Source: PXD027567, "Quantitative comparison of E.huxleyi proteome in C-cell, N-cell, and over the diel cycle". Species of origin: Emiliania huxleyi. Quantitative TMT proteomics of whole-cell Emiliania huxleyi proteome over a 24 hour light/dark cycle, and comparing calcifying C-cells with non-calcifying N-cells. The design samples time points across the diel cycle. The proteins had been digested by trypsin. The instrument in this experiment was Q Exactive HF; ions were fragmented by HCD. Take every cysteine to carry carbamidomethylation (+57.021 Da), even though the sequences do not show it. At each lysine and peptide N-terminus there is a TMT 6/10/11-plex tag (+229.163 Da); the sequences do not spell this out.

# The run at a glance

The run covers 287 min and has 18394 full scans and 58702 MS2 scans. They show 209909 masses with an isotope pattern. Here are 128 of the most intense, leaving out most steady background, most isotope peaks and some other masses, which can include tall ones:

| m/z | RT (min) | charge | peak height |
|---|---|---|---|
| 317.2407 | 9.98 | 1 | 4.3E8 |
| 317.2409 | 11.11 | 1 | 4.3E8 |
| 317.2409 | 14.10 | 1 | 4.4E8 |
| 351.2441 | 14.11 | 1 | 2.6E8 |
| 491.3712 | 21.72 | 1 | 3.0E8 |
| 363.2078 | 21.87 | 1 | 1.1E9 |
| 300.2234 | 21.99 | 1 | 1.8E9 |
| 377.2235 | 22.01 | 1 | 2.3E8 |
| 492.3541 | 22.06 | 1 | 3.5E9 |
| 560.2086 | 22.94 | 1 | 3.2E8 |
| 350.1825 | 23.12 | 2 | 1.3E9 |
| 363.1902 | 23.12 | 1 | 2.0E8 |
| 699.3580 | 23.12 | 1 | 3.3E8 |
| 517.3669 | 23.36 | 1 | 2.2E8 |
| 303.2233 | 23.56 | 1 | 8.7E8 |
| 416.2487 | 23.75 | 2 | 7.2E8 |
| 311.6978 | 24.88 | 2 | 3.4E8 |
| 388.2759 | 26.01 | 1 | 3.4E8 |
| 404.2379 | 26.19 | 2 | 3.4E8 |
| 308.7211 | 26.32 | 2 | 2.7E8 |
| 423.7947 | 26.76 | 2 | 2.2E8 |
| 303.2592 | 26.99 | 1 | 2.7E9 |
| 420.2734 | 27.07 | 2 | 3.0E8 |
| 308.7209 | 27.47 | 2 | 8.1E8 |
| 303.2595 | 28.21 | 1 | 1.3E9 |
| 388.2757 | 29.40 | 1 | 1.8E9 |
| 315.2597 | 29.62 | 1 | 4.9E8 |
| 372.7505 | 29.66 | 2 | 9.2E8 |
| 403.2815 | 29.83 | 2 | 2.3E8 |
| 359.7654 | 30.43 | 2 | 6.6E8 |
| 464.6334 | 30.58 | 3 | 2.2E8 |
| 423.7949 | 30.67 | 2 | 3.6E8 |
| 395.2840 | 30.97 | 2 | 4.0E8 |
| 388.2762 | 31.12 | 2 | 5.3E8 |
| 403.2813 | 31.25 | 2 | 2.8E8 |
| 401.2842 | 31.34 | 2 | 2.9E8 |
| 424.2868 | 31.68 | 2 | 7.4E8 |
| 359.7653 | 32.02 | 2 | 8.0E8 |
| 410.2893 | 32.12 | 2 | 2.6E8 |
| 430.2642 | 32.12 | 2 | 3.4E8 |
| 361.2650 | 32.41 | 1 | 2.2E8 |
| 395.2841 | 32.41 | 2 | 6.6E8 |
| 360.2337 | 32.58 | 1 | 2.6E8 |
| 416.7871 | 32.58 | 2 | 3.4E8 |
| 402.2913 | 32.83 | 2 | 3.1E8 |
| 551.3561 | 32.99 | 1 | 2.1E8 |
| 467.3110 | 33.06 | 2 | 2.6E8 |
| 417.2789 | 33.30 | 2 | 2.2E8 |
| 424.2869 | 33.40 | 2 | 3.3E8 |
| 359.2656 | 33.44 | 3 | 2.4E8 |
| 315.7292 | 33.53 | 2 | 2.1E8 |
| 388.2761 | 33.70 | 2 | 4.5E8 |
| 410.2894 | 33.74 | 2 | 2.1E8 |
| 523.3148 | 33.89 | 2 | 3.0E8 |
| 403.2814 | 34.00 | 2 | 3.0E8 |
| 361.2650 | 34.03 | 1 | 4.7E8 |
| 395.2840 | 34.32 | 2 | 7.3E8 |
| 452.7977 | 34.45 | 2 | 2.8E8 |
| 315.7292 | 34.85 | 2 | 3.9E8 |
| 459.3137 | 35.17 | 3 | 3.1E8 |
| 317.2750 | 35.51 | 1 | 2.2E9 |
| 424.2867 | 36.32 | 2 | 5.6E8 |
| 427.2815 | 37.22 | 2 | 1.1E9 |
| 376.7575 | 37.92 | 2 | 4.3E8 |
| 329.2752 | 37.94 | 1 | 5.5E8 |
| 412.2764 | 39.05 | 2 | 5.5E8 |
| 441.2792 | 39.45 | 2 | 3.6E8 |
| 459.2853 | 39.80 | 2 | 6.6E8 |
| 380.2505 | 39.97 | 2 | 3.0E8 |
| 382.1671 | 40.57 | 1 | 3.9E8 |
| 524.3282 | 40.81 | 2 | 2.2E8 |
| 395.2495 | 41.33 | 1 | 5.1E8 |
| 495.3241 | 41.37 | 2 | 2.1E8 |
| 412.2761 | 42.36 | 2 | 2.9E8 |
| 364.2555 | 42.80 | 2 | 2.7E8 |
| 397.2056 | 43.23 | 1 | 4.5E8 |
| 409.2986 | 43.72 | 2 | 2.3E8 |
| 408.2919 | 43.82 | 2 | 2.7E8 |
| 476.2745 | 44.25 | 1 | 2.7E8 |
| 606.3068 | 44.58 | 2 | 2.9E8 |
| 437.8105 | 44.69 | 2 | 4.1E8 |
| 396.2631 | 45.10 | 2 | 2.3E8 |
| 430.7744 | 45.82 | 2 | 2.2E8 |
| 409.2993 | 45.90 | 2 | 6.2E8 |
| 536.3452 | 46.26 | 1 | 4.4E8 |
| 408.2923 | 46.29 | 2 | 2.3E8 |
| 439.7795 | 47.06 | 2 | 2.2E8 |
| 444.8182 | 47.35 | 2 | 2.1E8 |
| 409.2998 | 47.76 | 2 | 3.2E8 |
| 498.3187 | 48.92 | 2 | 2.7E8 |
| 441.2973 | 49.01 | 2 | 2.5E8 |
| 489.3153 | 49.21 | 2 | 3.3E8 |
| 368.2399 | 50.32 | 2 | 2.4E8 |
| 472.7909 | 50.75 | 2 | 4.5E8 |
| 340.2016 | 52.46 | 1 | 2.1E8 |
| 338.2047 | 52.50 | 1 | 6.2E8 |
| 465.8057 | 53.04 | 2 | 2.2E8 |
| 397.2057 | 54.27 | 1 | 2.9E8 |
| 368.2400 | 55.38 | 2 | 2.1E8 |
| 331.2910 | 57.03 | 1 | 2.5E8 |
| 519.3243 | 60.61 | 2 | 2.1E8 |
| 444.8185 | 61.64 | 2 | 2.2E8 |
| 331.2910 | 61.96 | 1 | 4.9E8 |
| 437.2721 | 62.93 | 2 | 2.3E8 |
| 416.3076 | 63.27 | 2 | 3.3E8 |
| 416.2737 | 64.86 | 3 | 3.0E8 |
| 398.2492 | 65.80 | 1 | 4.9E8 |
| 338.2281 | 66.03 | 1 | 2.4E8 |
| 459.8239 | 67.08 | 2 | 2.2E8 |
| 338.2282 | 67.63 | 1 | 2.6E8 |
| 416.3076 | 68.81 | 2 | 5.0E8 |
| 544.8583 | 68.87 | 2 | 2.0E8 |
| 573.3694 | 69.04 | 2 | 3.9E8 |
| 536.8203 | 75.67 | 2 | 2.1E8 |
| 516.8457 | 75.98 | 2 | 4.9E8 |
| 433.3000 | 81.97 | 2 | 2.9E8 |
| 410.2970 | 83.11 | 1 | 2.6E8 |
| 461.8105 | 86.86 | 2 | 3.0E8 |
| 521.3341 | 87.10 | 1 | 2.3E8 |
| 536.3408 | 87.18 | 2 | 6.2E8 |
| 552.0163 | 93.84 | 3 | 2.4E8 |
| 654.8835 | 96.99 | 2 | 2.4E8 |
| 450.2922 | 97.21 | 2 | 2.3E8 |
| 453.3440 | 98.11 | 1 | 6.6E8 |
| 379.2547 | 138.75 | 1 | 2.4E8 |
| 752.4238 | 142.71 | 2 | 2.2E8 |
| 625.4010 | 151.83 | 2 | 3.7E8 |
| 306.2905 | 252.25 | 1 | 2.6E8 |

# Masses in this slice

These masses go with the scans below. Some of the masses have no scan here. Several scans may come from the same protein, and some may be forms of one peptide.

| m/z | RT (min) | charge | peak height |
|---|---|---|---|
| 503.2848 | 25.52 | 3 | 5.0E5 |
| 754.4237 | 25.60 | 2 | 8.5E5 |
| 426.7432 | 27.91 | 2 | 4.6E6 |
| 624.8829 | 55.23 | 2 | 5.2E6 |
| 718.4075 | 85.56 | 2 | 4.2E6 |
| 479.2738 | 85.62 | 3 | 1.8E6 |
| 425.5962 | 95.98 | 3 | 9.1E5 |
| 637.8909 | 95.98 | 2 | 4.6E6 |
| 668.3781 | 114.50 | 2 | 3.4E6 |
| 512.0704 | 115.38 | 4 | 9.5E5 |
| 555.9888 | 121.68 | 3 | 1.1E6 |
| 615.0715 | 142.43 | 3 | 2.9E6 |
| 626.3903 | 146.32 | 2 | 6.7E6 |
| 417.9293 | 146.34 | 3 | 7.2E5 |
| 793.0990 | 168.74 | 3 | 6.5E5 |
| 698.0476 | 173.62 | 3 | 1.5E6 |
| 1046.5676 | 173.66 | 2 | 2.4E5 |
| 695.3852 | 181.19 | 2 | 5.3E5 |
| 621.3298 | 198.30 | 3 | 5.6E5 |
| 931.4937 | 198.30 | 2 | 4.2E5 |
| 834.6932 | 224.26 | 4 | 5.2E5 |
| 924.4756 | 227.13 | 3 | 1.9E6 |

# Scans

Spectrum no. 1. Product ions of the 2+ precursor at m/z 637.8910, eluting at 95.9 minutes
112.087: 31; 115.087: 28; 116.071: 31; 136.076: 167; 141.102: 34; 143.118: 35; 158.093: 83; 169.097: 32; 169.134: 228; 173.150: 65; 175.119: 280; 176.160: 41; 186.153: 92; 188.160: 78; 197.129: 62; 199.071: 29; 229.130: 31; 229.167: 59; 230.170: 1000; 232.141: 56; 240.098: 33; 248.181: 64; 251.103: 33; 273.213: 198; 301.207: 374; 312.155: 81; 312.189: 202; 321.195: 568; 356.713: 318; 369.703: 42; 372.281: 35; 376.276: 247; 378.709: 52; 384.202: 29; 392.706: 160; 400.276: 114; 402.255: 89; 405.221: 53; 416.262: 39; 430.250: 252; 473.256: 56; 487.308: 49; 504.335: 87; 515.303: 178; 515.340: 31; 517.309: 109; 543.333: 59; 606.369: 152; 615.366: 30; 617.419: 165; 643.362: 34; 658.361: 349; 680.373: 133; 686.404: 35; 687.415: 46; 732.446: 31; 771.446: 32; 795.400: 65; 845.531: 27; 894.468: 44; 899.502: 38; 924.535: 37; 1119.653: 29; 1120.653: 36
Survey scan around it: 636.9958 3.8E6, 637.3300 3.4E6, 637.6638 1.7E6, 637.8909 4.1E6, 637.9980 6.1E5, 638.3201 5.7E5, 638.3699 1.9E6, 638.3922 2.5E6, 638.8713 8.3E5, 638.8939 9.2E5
Labelled peaks: y1+ +K 376.276, y2+ +Q 504.335, y3+ +I 617.419, y4+ +D 732.446, y5+ +L 845.531, b1+ +A 301.207, b2+ +E 430.250, b3+ +L 543.333, b4+ +D 658.361, b5+ +I 771.446, b6+ +Q 899.502, y2-NH3+ 487.308, a1+ 273.213, a2+ 402.255, a3+ 515.340, cleaved tag 230.170
Top hit: AELDIQK (prob. 99%)

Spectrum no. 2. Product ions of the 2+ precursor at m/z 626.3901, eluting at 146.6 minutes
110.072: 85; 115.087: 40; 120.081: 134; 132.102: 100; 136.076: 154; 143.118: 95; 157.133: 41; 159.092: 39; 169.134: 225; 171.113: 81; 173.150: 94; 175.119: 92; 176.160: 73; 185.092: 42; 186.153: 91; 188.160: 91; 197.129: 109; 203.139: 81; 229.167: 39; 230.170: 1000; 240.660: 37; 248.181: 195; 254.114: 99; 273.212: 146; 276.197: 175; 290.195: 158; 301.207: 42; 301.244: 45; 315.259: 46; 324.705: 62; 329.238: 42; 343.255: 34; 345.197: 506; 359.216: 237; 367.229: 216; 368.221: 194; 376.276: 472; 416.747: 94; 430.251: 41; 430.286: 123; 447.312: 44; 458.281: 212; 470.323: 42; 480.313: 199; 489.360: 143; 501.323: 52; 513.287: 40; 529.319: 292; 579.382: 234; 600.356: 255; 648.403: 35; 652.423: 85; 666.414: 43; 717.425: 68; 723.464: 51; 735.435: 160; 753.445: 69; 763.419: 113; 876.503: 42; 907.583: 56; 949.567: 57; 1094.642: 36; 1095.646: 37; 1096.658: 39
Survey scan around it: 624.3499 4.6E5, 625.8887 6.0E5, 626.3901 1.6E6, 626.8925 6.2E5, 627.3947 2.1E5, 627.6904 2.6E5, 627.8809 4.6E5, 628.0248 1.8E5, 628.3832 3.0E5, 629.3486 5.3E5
Labelled peaks: y1+ +K 376.276, y2+ +I 489.360, y3+ +Y 652.423, y4+ +A 723.464, y6+ +LA 907.583, b1+ +D 345.197, b2+ +L 458.281, b3+ +A 529.319, b4+ +A 600.356, b5+ +Y 763.419, b6+ +I 876.503, a2+ 430.286, a3+ 501.323, imm Y 136.076, cleaved tag 230.170
Top hit: DLAAYIK (prob. 99%)

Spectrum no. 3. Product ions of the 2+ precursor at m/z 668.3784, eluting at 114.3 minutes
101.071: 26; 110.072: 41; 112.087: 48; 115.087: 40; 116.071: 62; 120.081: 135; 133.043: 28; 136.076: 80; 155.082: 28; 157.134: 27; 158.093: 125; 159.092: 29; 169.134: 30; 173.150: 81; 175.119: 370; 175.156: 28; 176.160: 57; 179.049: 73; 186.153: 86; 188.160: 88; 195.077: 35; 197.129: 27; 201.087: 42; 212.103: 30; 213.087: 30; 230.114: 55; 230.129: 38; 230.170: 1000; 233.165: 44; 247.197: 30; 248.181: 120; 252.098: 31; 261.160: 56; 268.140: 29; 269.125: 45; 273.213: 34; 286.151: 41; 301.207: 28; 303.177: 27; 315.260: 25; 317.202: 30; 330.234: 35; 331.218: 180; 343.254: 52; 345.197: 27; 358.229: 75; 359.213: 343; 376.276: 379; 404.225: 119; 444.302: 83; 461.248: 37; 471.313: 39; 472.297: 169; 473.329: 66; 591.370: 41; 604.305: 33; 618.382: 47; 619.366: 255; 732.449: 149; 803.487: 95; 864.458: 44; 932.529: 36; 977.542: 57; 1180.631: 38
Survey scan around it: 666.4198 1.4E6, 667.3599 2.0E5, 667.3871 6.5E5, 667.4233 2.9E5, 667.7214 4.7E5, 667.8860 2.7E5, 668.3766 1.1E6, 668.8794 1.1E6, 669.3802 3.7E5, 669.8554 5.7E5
Labelled peaks: y1+ +R 175.119, y2+ +Q 303.177, y3+ +T 404.225, y5+ +AE 604.305, y7+ +FL 864.458, y8+ +I 977.542, b1+ +E 359.213, b2+ +I 472.297, b3+ +F 619.366, b4+ +L 732.449, b5+ +A 803.487, b6+ +E 932.529, y1-NH3+ 158.093, y2-NH3+ 286.151, a1+ 331.218, a2+ 444.302, a3+ 591.370, int. AE 201.087, int. TQ-H2O 212.103, int. TQ 230.114, int. IF-CO 233.165, int. IF 261.160, imm Q 101.071, imm R-NH3 112.087, imm F 120.081, cleaved tag 230.170
Top hit: EIFLAETQR (prob. 99%)

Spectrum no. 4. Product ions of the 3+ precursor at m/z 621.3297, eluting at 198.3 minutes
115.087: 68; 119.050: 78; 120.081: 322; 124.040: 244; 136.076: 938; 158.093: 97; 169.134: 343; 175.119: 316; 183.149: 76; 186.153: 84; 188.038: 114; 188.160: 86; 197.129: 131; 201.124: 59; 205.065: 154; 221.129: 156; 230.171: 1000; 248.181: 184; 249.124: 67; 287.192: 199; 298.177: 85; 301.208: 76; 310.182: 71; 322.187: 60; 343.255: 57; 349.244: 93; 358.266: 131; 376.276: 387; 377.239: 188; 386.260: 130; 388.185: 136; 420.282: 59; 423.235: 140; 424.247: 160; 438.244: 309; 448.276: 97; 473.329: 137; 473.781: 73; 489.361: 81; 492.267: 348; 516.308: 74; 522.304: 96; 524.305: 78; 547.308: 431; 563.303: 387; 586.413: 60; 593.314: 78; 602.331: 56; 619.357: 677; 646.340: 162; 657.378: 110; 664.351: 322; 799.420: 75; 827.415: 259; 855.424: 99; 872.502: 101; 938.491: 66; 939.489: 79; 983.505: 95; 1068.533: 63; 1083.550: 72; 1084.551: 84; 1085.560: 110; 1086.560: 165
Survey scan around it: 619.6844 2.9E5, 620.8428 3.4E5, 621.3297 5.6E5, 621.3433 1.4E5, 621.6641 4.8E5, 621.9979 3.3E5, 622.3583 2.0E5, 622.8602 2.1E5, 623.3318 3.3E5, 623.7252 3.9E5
Labelled peaks: y1+ +R 175.119, y2+ +F 322.187, y3+ +T 423.235, y4+ +V 522.304, y5+ +P 619.357, y5++ 310.182, b1+ +F 377.239, b2+ +A 448.276, b3+ +D 563.303, b4+ +T 664.351, b5+ +Y 827.415, b7+ +VG 983.505, y1-NH3+ 158.093, y5-NH3+ 602.331, y8-CH4SO+ 872.502, b4-H2O+ 646.340, a1+ 349.244, a2+ 420.282, a5+ 799.420, int. PVT 298.177, imm F 120.081, imm Y 136.076, cleaved tag 230.171
Top hit: FADTYVGM(ox)IPVTFR (prob. 99%)

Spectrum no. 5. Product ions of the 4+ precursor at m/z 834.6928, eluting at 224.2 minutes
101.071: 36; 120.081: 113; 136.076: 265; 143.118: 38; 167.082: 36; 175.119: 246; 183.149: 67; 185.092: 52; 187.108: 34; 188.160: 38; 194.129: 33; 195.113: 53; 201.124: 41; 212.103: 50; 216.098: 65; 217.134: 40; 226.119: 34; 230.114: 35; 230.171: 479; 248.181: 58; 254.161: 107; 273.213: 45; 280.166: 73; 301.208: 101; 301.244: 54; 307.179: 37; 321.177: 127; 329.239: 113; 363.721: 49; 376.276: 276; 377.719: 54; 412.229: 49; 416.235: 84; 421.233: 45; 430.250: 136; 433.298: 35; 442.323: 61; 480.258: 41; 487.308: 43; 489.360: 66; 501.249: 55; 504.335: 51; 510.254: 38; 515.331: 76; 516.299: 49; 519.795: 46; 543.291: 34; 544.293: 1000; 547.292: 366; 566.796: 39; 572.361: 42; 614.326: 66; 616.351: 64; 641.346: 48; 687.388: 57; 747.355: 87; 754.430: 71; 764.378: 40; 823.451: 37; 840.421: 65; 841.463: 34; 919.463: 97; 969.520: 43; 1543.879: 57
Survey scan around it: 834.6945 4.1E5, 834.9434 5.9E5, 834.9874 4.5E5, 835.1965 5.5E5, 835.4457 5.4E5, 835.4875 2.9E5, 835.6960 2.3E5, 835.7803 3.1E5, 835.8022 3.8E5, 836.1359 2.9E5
Labelled peaks: y1+ +R 175.119, y5+ 614.326, y7+ +PE 840.421, y9++ +PR 547.292, b1+ +A 301.208, b2+ +E 430.250, b3+ +N 544.293, b4+ +P 641.346, b5+ +L 754.430, b6+ +S 841.463, b7+ +Q 969.520, b6-H2O+ 823.451, a1+ 273.213, a3+ 516.299, int. LS 201.124, int. NP 212.103, int. SQ 216.098, int. TQ 230.114, int. PR 254.161, int. PRPE 480.258, imm Q 101.071, imm Y 136.076, cleaved tag 230.171
Top hit: AENPLSQYGIDVTQVLIGDPRPEPNLDR (prob. 90%)

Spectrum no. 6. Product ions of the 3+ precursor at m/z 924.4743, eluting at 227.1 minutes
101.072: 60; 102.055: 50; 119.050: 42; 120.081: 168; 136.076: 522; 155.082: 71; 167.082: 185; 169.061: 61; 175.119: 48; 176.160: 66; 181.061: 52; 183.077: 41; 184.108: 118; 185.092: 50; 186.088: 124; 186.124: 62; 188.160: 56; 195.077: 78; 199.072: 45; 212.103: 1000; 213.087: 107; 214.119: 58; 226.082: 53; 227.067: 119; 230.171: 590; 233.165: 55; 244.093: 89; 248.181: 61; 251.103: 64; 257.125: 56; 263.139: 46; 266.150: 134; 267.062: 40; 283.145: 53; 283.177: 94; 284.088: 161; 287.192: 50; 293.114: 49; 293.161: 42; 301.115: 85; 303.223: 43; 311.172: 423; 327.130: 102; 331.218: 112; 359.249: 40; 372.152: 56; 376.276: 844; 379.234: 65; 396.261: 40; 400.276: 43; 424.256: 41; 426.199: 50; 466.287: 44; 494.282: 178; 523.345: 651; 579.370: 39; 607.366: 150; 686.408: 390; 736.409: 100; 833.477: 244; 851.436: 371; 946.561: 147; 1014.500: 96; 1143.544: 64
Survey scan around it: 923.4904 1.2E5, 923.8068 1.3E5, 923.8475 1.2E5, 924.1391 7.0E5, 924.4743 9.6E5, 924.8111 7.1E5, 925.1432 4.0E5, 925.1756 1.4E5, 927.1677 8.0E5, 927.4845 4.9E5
Labelled peaks: no assignments
Top hit: unassigned

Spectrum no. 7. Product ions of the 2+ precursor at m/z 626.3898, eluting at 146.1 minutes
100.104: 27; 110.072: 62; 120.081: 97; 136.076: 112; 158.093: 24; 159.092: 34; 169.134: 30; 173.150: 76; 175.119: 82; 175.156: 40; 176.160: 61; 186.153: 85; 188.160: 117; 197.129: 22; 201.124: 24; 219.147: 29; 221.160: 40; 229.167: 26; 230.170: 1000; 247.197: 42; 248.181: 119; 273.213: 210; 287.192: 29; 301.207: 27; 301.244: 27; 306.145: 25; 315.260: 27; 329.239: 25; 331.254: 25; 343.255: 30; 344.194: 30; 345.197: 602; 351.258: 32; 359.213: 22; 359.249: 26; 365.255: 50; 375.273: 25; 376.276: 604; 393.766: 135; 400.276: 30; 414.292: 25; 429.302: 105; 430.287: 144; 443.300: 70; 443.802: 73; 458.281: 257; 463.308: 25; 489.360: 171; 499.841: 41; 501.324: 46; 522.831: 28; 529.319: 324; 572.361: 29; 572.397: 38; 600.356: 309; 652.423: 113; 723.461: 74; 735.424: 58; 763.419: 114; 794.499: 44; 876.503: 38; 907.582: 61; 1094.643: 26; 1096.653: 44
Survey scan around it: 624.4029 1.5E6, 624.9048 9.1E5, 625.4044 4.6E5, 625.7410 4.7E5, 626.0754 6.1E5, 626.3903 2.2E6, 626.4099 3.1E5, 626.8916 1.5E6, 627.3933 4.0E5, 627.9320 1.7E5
Same precursor as scan 2. The peaks in common include that scan's b4+, b5+, b6+, y1+, y2+, y3+, y4+ and y6+.
Labelled peaks: y1+ +K 376.276, y2+ +I 489.360, y3+ +Y 652.423, y4+ +A 723.461, y5+ +A 794.499, y6+ +L 907.582, b1+ +D 345.197, b2+ +L 458.281, b3+ +A 529.319, b4+ +A 600.356, b5+ +Y 763.419, b6+ +I 876.503, y1-NH3+ 359.249, a2+ 430.287, a3+ 501.324, a4+ 572.361, a5+ 735.424, int. AAY 306.145, imm Y 136.076, cleaved tag 230.170
Top hit: DLAAYIK (prob. 99%)

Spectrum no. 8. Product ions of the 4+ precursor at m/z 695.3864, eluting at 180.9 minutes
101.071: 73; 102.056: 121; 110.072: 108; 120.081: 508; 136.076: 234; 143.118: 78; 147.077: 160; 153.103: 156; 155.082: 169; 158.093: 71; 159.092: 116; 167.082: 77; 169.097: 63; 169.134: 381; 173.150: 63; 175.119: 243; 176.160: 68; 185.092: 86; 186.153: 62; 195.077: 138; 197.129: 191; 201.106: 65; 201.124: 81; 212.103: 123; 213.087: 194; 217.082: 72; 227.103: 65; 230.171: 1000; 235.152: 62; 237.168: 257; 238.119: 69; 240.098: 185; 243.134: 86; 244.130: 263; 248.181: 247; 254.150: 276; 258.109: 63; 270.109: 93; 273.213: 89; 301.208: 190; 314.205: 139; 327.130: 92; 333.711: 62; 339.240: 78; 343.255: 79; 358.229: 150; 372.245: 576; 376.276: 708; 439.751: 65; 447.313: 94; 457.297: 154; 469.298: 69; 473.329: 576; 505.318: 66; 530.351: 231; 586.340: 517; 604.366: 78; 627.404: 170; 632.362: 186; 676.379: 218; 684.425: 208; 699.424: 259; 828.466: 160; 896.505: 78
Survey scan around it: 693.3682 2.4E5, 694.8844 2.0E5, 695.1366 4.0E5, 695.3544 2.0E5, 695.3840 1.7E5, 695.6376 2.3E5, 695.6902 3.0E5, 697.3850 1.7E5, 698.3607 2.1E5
Labelled peaks: y1+ +K 376.276, y2+ +P 473.329, y2++ 237.168, y3+ +G 530.351, y4+ +P 627.404, y4++ 314.205, y5+ +G 684.425, y7+ +PD 896.505, b1+ +Q 358.229, b2+ +V 457.297, b3+ +E 586.340, b4+ +I 699.424, b5+ +E 828.466, y7-H2O++ 439.751, int. GPG 212.103, int. PVG 254.150, int. PDG 270.109, int. DGPG 327.130, imm Q 101.071, imm E 102.056, cleaved tag 230.171
Top hit: QVEIEQTDLAPVGLASPDGPGPK picked at isotope +2 (prob. 99%)

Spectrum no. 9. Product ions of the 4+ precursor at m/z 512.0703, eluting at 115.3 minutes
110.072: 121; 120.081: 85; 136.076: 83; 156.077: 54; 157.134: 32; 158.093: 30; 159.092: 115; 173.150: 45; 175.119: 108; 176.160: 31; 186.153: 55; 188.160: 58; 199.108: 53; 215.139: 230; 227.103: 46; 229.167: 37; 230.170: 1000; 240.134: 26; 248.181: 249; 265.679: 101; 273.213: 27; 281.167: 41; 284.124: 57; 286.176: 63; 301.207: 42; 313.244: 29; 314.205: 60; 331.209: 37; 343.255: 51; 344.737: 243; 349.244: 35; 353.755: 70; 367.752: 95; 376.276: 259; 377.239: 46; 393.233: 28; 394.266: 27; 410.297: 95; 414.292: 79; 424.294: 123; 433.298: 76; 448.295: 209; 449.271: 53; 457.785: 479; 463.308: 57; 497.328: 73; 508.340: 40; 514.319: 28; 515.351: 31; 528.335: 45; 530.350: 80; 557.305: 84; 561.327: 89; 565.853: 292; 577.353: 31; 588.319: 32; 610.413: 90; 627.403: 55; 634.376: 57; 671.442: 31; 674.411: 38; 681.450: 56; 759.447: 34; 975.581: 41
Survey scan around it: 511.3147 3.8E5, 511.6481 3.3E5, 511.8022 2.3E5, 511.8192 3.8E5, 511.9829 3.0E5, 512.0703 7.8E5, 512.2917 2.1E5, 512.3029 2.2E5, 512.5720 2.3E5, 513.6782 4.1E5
Labelled peaks: y1+ +K 376.276, y4++ +GVR 344.737, y6++ +PE 457.785, b1+ +F 377.239, b2++ +K 367.752, b3++ +L 424.294, b5++ +PA 508.340, b6++ +D 565.853, y2-NH3+ 515.351, y4-NH3+ 671.442, y6-NH3++ 449.271, a1+ 349.244, int. PAD 284.124, imm F 120.081, cleaved tag 230.170
Top hit: FKLPADPEGVRK picked at isotope +1 (prob. 99%)

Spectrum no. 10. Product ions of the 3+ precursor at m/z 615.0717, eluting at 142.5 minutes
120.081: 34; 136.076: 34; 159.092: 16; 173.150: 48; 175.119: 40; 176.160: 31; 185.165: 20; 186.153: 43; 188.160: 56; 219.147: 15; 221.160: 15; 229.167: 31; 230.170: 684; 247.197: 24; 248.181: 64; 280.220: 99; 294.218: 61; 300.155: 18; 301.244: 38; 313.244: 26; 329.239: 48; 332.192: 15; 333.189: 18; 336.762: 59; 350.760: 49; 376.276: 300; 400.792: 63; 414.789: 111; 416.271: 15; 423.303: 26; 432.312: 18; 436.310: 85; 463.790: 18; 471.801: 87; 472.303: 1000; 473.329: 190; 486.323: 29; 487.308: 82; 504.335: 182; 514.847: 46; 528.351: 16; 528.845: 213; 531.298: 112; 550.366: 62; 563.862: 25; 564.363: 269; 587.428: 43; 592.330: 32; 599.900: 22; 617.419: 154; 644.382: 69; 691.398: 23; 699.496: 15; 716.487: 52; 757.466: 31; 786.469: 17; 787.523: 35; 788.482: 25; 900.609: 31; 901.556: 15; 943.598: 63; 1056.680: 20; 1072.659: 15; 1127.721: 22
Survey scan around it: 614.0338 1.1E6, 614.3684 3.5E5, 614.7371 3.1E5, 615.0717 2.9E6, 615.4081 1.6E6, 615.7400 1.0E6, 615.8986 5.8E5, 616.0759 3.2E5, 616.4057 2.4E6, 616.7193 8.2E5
Labelled peaks: y1+ +K 376.276, y2+ +Q 504.335, y3+ +I 617.419, y4+ +V 716.487, y5+ +A 787.523, y6+ +L 900.609, b1+ +K 587.428, b1++ 294.218, b2++ +L 350.760, b3++ +Q 414.789, b4+ +D 943.598, b4++ 472.303, b5+ +L 1056.680, b5++ 528.845, b6+ +A 1127.721, b6++ 564.363, y2-H2O+ 486.323, y2-NH3+ 487.308, b4-NH3++ 463.790, int. DLA 300.155, cleaved tag 230.170
Top hit: KLQDLAVIQK (prob. 99%)

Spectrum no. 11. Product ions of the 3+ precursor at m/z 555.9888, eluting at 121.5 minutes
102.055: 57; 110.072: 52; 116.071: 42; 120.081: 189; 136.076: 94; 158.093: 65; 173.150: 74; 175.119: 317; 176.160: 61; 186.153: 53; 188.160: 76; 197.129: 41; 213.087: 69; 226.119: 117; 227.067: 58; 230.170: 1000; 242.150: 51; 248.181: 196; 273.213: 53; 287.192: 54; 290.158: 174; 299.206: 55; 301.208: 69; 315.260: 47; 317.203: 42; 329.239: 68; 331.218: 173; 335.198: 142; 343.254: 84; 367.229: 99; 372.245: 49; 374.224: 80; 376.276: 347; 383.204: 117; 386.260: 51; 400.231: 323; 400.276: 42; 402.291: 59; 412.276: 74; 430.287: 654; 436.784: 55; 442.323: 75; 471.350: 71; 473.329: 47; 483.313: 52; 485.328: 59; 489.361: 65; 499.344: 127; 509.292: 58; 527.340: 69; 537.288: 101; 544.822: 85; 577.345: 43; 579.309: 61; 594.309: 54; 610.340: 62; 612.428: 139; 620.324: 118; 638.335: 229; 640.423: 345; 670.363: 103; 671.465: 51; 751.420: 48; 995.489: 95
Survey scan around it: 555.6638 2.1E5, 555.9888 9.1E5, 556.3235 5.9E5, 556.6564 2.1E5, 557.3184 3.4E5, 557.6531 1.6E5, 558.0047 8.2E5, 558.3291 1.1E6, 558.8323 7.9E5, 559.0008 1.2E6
Labelled peaks: y1+ +R 175.119, y3+ +PQ 400.231, y6+ +NGV 670.363, b1+ +T 331.218, b2+ +V 430.287, b3+ +P 527.340, b4+ +I 640.423, y1-NH3+ 158.093, y3-NH3+ 383.204, b2-H2O+ 412.276, a2+ 402.291, a3+ 499.344, a4+ 612.428, cleaved tag 230.170
Top hit: TVPILQDNGVPQR (prob. 99%)

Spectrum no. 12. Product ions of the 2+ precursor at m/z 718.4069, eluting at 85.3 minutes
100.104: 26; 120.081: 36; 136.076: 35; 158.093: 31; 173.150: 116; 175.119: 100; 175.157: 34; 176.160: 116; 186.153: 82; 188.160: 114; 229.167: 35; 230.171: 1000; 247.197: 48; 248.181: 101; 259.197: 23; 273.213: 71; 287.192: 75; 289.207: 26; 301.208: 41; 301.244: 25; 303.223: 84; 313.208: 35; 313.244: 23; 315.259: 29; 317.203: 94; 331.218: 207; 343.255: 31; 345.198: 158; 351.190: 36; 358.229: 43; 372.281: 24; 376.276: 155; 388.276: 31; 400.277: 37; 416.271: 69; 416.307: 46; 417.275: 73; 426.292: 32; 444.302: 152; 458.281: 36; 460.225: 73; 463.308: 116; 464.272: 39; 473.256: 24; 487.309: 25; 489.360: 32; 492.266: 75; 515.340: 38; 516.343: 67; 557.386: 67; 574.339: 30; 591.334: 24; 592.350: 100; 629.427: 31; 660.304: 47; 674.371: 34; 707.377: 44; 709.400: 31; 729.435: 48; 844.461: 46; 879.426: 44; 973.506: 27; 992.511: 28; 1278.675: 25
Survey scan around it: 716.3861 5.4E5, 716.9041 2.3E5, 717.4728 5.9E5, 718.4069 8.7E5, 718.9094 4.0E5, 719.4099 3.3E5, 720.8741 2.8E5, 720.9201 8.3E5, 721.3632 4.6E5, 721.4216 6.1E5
Labelled peaks: y2+ +KS 463.308, y3+ +E 592.350, y4+ +D 707.377, y6+ +GD 879.426, y7+ +L 992.511, b1+ +T 331.218, b2+ +L 444.302, b3+ +L 557.386, b5+ +GD 729.435, b6+ +D 844.461, b7+ +E 973.506, y3-H2O+ 574.339, b2-H2O+ 426.292, a1+ 303.223, a2+ 416.307, p-H2O++ 709.400, cleaved tag 230.171
Top hit: TLLGDDEKS (prob. 99%)

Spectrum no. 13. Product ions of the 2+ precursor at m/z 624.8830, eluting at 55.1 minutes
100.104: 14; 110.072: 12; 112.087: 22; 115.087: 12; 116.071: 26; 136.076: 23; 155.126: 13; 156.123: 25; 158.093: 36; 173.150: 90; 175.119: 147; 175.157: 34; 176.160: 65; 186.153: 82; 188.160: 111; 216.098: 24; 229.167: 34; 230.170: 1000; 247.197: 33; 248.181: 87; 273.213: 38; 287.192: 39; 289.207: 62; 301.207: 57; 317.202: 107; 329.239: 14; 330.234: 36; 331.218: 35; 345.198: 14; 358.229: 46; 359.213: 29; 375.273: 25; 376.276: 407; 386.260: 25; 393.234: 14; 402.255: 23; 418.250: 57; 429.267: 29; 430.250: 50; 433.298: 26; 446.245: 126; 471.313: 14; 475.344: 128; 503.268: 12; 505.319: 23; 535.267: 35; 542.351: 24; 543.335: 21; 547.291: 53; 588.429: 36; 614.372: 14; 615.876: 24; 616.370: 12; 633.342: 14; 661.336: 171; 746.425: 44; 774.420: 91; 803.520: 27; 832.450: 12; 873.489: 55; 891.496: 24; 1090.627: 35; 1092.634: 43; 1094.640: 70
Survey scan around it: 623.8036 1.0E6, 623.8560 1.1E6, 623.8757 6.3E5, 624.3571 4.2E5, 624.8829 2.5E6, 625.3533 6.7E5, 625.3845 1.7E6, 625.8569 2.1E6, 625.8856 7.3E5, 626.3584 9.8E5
Labelled peaks: y1+ +K 376.276, y2+ +V 475.344, y3+ +L 588.429, y5+ +TN 803.520, b1+ +S 317.202, b2+ +E 446.245, b3+ +T 547.291, b4+ +N 661.336, b5+ +L 774.420, b6+ +V 873.489, a1+ 289.207, a2+ 418.250, a4+ 633.342, a5+ 746.425, p-H2O++ 615.876, p-NH3++ 616.370, cleaved tag 230.170
Top hit: SETNLVK (prob. 98%)

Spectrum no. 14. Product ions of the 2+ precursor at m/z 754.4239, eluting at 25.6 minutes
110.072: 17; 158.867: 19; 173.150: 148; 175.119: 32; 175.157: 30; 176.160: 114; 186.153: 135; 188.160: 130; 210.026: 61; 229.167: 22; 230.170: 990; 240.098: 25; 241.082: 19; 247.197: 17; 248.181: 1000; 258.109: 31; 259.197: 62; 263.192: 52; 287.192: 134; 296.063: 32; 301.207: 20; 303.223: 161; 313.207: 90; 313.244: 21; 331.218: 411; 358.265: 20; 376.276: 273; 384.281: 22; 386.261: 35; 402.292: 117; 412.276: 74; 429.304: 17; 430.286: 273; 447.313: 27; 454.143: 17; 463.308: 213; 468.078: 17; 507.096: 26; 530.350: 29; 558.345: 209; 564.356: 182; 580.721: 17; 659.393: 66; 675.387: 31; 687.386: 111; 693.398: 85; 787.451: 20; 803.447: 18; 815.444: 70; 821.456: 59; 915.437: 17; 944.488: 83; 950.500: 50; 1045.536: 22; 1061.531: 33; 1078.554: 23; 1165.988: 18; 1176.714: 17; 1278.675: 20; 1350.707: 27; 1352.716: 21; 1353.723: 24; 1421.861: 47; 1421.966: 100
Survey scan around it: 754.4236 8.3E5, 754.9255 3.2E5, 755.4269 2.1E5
Labelled peaks: y1+ +K 376.276, y2+ +S 463.308, y3+ +T 564.356, y4+ +E 693.398, y5+ +Q 821.456, y6+ +E 950.500, y7+ +Q 1078.554, b1+ +T 331.218, b2+ +V 430.286, b3+ +Q 558.345, b4+ +E 687.386, b5+ +Q 815.444, b6+ +E 944.488, b7+ +T 1045.536, y1-H2O+ 358.265, y4-H2O+ 675.387, y5-H2O+ 803.447, y7-NH3+ 1061.531, b2-H2O+ 412.276, a1+ 303.223, a2+ 402.292, a3+ 530.350, a4+ 659.393, a5+ 787.451, int. QE-H2O 240.098, int. QE 258.109, cleaved tag 230.170
Top hit: TVQEQETSK (prob. 99%)

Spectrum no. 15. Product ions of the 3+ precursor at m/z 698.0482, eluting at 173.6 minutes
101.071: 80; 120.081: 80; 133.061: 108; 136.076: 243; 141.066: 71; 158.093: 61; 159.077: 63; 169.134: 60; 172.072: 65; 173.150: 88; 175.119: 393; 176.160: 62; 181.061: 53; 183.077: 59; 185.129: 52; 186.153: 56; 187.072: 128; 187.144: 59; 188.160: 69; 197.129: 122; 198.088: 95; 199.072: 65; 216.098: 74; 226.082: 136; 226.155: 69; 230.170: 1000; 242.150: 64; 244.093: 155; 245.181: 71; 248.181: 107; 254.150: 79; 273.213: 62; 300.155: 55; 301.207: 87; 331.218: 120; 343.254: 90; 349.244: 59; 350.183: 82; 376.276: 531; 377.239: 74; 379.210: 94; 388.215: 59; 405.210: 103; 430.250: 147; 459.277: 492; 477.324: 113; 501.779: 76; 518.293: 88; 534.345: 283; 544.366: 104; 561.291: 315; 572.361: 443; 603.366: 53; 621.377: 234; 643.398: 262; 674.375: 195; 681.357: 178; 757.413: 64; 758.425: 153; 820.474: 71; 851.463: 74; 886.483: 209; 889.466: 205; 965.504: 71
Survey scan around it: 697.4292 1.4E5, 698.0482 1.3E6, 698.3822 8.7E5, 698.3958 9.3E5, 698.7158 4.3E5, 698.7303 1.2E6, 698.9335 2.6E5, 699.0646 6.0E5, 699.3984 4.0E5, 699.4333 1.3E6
Labelled peaks: y1+ +R 175.119, y3+ +TE 405.210, y4+ +L 518.293, y5+ +Y 681.357, y7+ +GI 851.463, y8+ +N 965.504, b1+ +T 331.218, b2+ +Q 459.277, b3+ +L 572.361, b4+ +A 643.398, b5+ +D 758.425, b6+ +Q 886.483, y1-NH3+ 158.093, a3+ 544.366, int. LAD 300.155, imm Q 101.071, imm Y 136.076, cleaved tag 230.170
Top hit: TQLADQLQNGIYLTER (prob. 99%)

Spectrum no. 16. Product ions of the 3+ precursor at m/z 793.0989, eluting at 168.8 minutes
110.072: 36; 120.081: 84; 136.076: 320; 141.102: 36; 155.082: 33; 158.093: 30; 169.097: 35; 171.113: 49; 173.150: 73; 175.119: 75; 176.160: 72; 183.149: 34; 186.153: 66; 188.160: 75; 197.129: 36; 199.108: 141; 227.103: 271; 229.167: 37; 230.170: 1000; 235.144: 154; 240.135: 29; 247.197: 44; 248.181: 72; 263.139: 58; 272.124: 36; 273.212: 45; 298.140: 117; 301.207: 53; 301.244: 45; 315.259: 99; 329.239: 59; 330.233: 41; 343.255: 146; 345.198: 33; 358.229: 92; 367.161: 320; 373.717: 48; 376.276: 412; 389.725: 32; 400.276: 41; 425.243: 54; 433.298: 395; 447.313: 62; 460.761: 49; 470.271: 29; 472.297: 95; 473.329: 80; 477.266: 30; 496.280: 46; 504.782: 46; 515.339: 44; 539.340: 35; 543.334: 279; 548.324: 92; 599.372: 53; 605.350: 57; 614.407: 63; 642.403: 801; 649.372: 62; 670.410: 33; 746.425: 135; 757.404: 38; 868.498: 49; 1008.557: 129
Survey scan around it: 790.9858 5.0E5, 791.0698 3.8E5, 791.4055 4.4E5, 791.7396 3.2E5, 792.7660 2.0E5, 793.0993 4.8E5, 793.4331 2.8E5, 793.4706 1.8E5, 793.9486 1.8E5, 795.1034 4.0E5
Labelled peaks: y1+ +K 376.276, y2+ +G 433.298, y3+ +D 548.324, y4+ +T 649.372, y5+ +P 746.425, y5++ 373.717, b1+ +I 343.255, b2+ +E 472.297, b3+ +A 543.334, b4+ +V 642.403, b6+ +PE 868.498, b8-H2O+ 1008.557, a1+ 315.259, a3+ 515.339, a4+ 614.407, int. AP-CO 141.102, int. AP 169.097, int. AV 171.113, int. VP 197.129, int. PT 199.108, int. PE 227.103, int. VY-CO 235.144, int. VY 263.139, int. VGD 272.124, int. PEA 298.140, imm Y 136.076, cleaved tag 230.170
Top hit: IEAVPEASVYVGDAPTDGK picked at isotope +1 (prob. 99%)

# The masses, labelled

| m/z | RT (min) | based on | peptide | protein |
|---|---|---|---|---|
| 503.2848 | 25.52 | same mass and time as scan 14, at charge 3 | TVQEQETSK | Band 7 domain-containing protein (R1DW75) |
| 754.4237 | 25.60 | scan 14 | TVQEQETSK | Band 7 domain-containing protein (R1DW75) |
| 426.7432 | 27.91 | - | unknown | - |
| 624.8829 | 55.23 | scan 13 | SETNLVK | Band 7 domain-containing protein (R1DW75) |
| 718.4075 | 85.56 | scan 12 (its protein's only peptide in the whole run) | TLLGDDEKS | Phosphoglycolate phosphatase (A0A7S3RCB6) (rests on one peptide) |
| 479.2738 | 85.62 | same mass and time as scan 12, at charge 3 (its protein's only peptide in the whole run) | TLLGDDEKS | Phosphoglycolate phosphatase (A0A7S3RCB6) (rests on one peptide) |
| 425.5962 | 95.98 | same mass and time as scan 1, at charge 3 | AELDIQK | Band 7 domain-containing protein (R1DW75) |
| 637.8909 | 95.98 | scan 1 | AELDIQK | Band 7 domain-containing protein (R1DW75) |
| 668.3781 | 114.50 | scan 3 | EIFLAETQR | Band 7 domain-containing protein (R1DW75) |
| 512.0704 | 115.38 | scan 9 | FKLPADPEGVRK picked at isotope +1 | Band 7 domain-containing protein (R1DW75) |
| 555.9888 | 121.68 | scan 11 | TVPILQDNGVPQR | Band 7 domain-containing protein (R1DW75) |
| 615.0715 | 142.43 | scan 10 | KLQDLAVIQK | Band 7 domain-containing protein (R1DW75) |
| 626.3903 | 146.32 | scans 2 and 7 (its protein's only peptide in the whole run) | DLAAYIK | DYNL1 (rests on one peptide) |
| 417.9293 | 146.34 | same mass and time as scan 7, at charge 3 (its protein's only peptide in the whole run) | DLAAYIK | DYNL1 (rests on one peptide) |
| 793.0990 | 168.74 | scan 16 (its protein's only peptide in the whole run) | IEAVPEASVYVGDAPTDGK picked at isotope +1 | Phosphoglycolate phosphatase (A0A7S3RCB6) (rests on one peptide) |
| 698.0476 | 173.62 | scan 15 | TQLADQLQNGIYLTER | Band 7 domain-containing protein (R1DW75) |
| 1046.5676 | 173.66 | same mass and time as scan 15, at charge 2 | TQLADQLQNGIYLTER | Band 7 domain-containing protein (R1DW75) |
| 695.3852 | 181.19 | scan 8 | QVEIEQTDLAPVGLASPDGPGPK picked at isotope +2 | Band 7 domain-containing protein (R1DW75) |
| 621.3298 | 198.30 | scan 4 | FADTYVGM(ox)IPVTFR | Band 7 domain-containing protein (R1DW75) |
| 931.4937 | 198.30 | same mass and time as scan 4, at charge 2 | FADTYVGM(ox)IPVTFR | Band 7 domain-containing protein (R1DW75) |
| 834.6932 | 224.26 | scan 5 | AENPLSQYGIDVTQVLIGDPRPEPNLDR | Band 7 domain-containing protein (R1DW75) |
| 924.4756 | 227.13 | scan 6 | unknown | - |

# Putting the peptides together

- Scans 1, 3, 4, 5, 8, 9, 10, 11, 13, 14 and 15: 11 peptides of Band 7 domain-containing protein (EMIHUDRAFT_436140, R1DW75). These scans cover residues 185-210, 217-223, 256-271, 273-295, 306-346, 361-369, 421-430, 439-445 and 481-489 of its 551 residues.
- Scans 12 and 16: 2 peptides of Phosphoglycolate phosphatase (EHUX00137_LOCUS121, A0A7S3RCB6). These scans cover residues 200-218 and 260-268 of its 268 residues.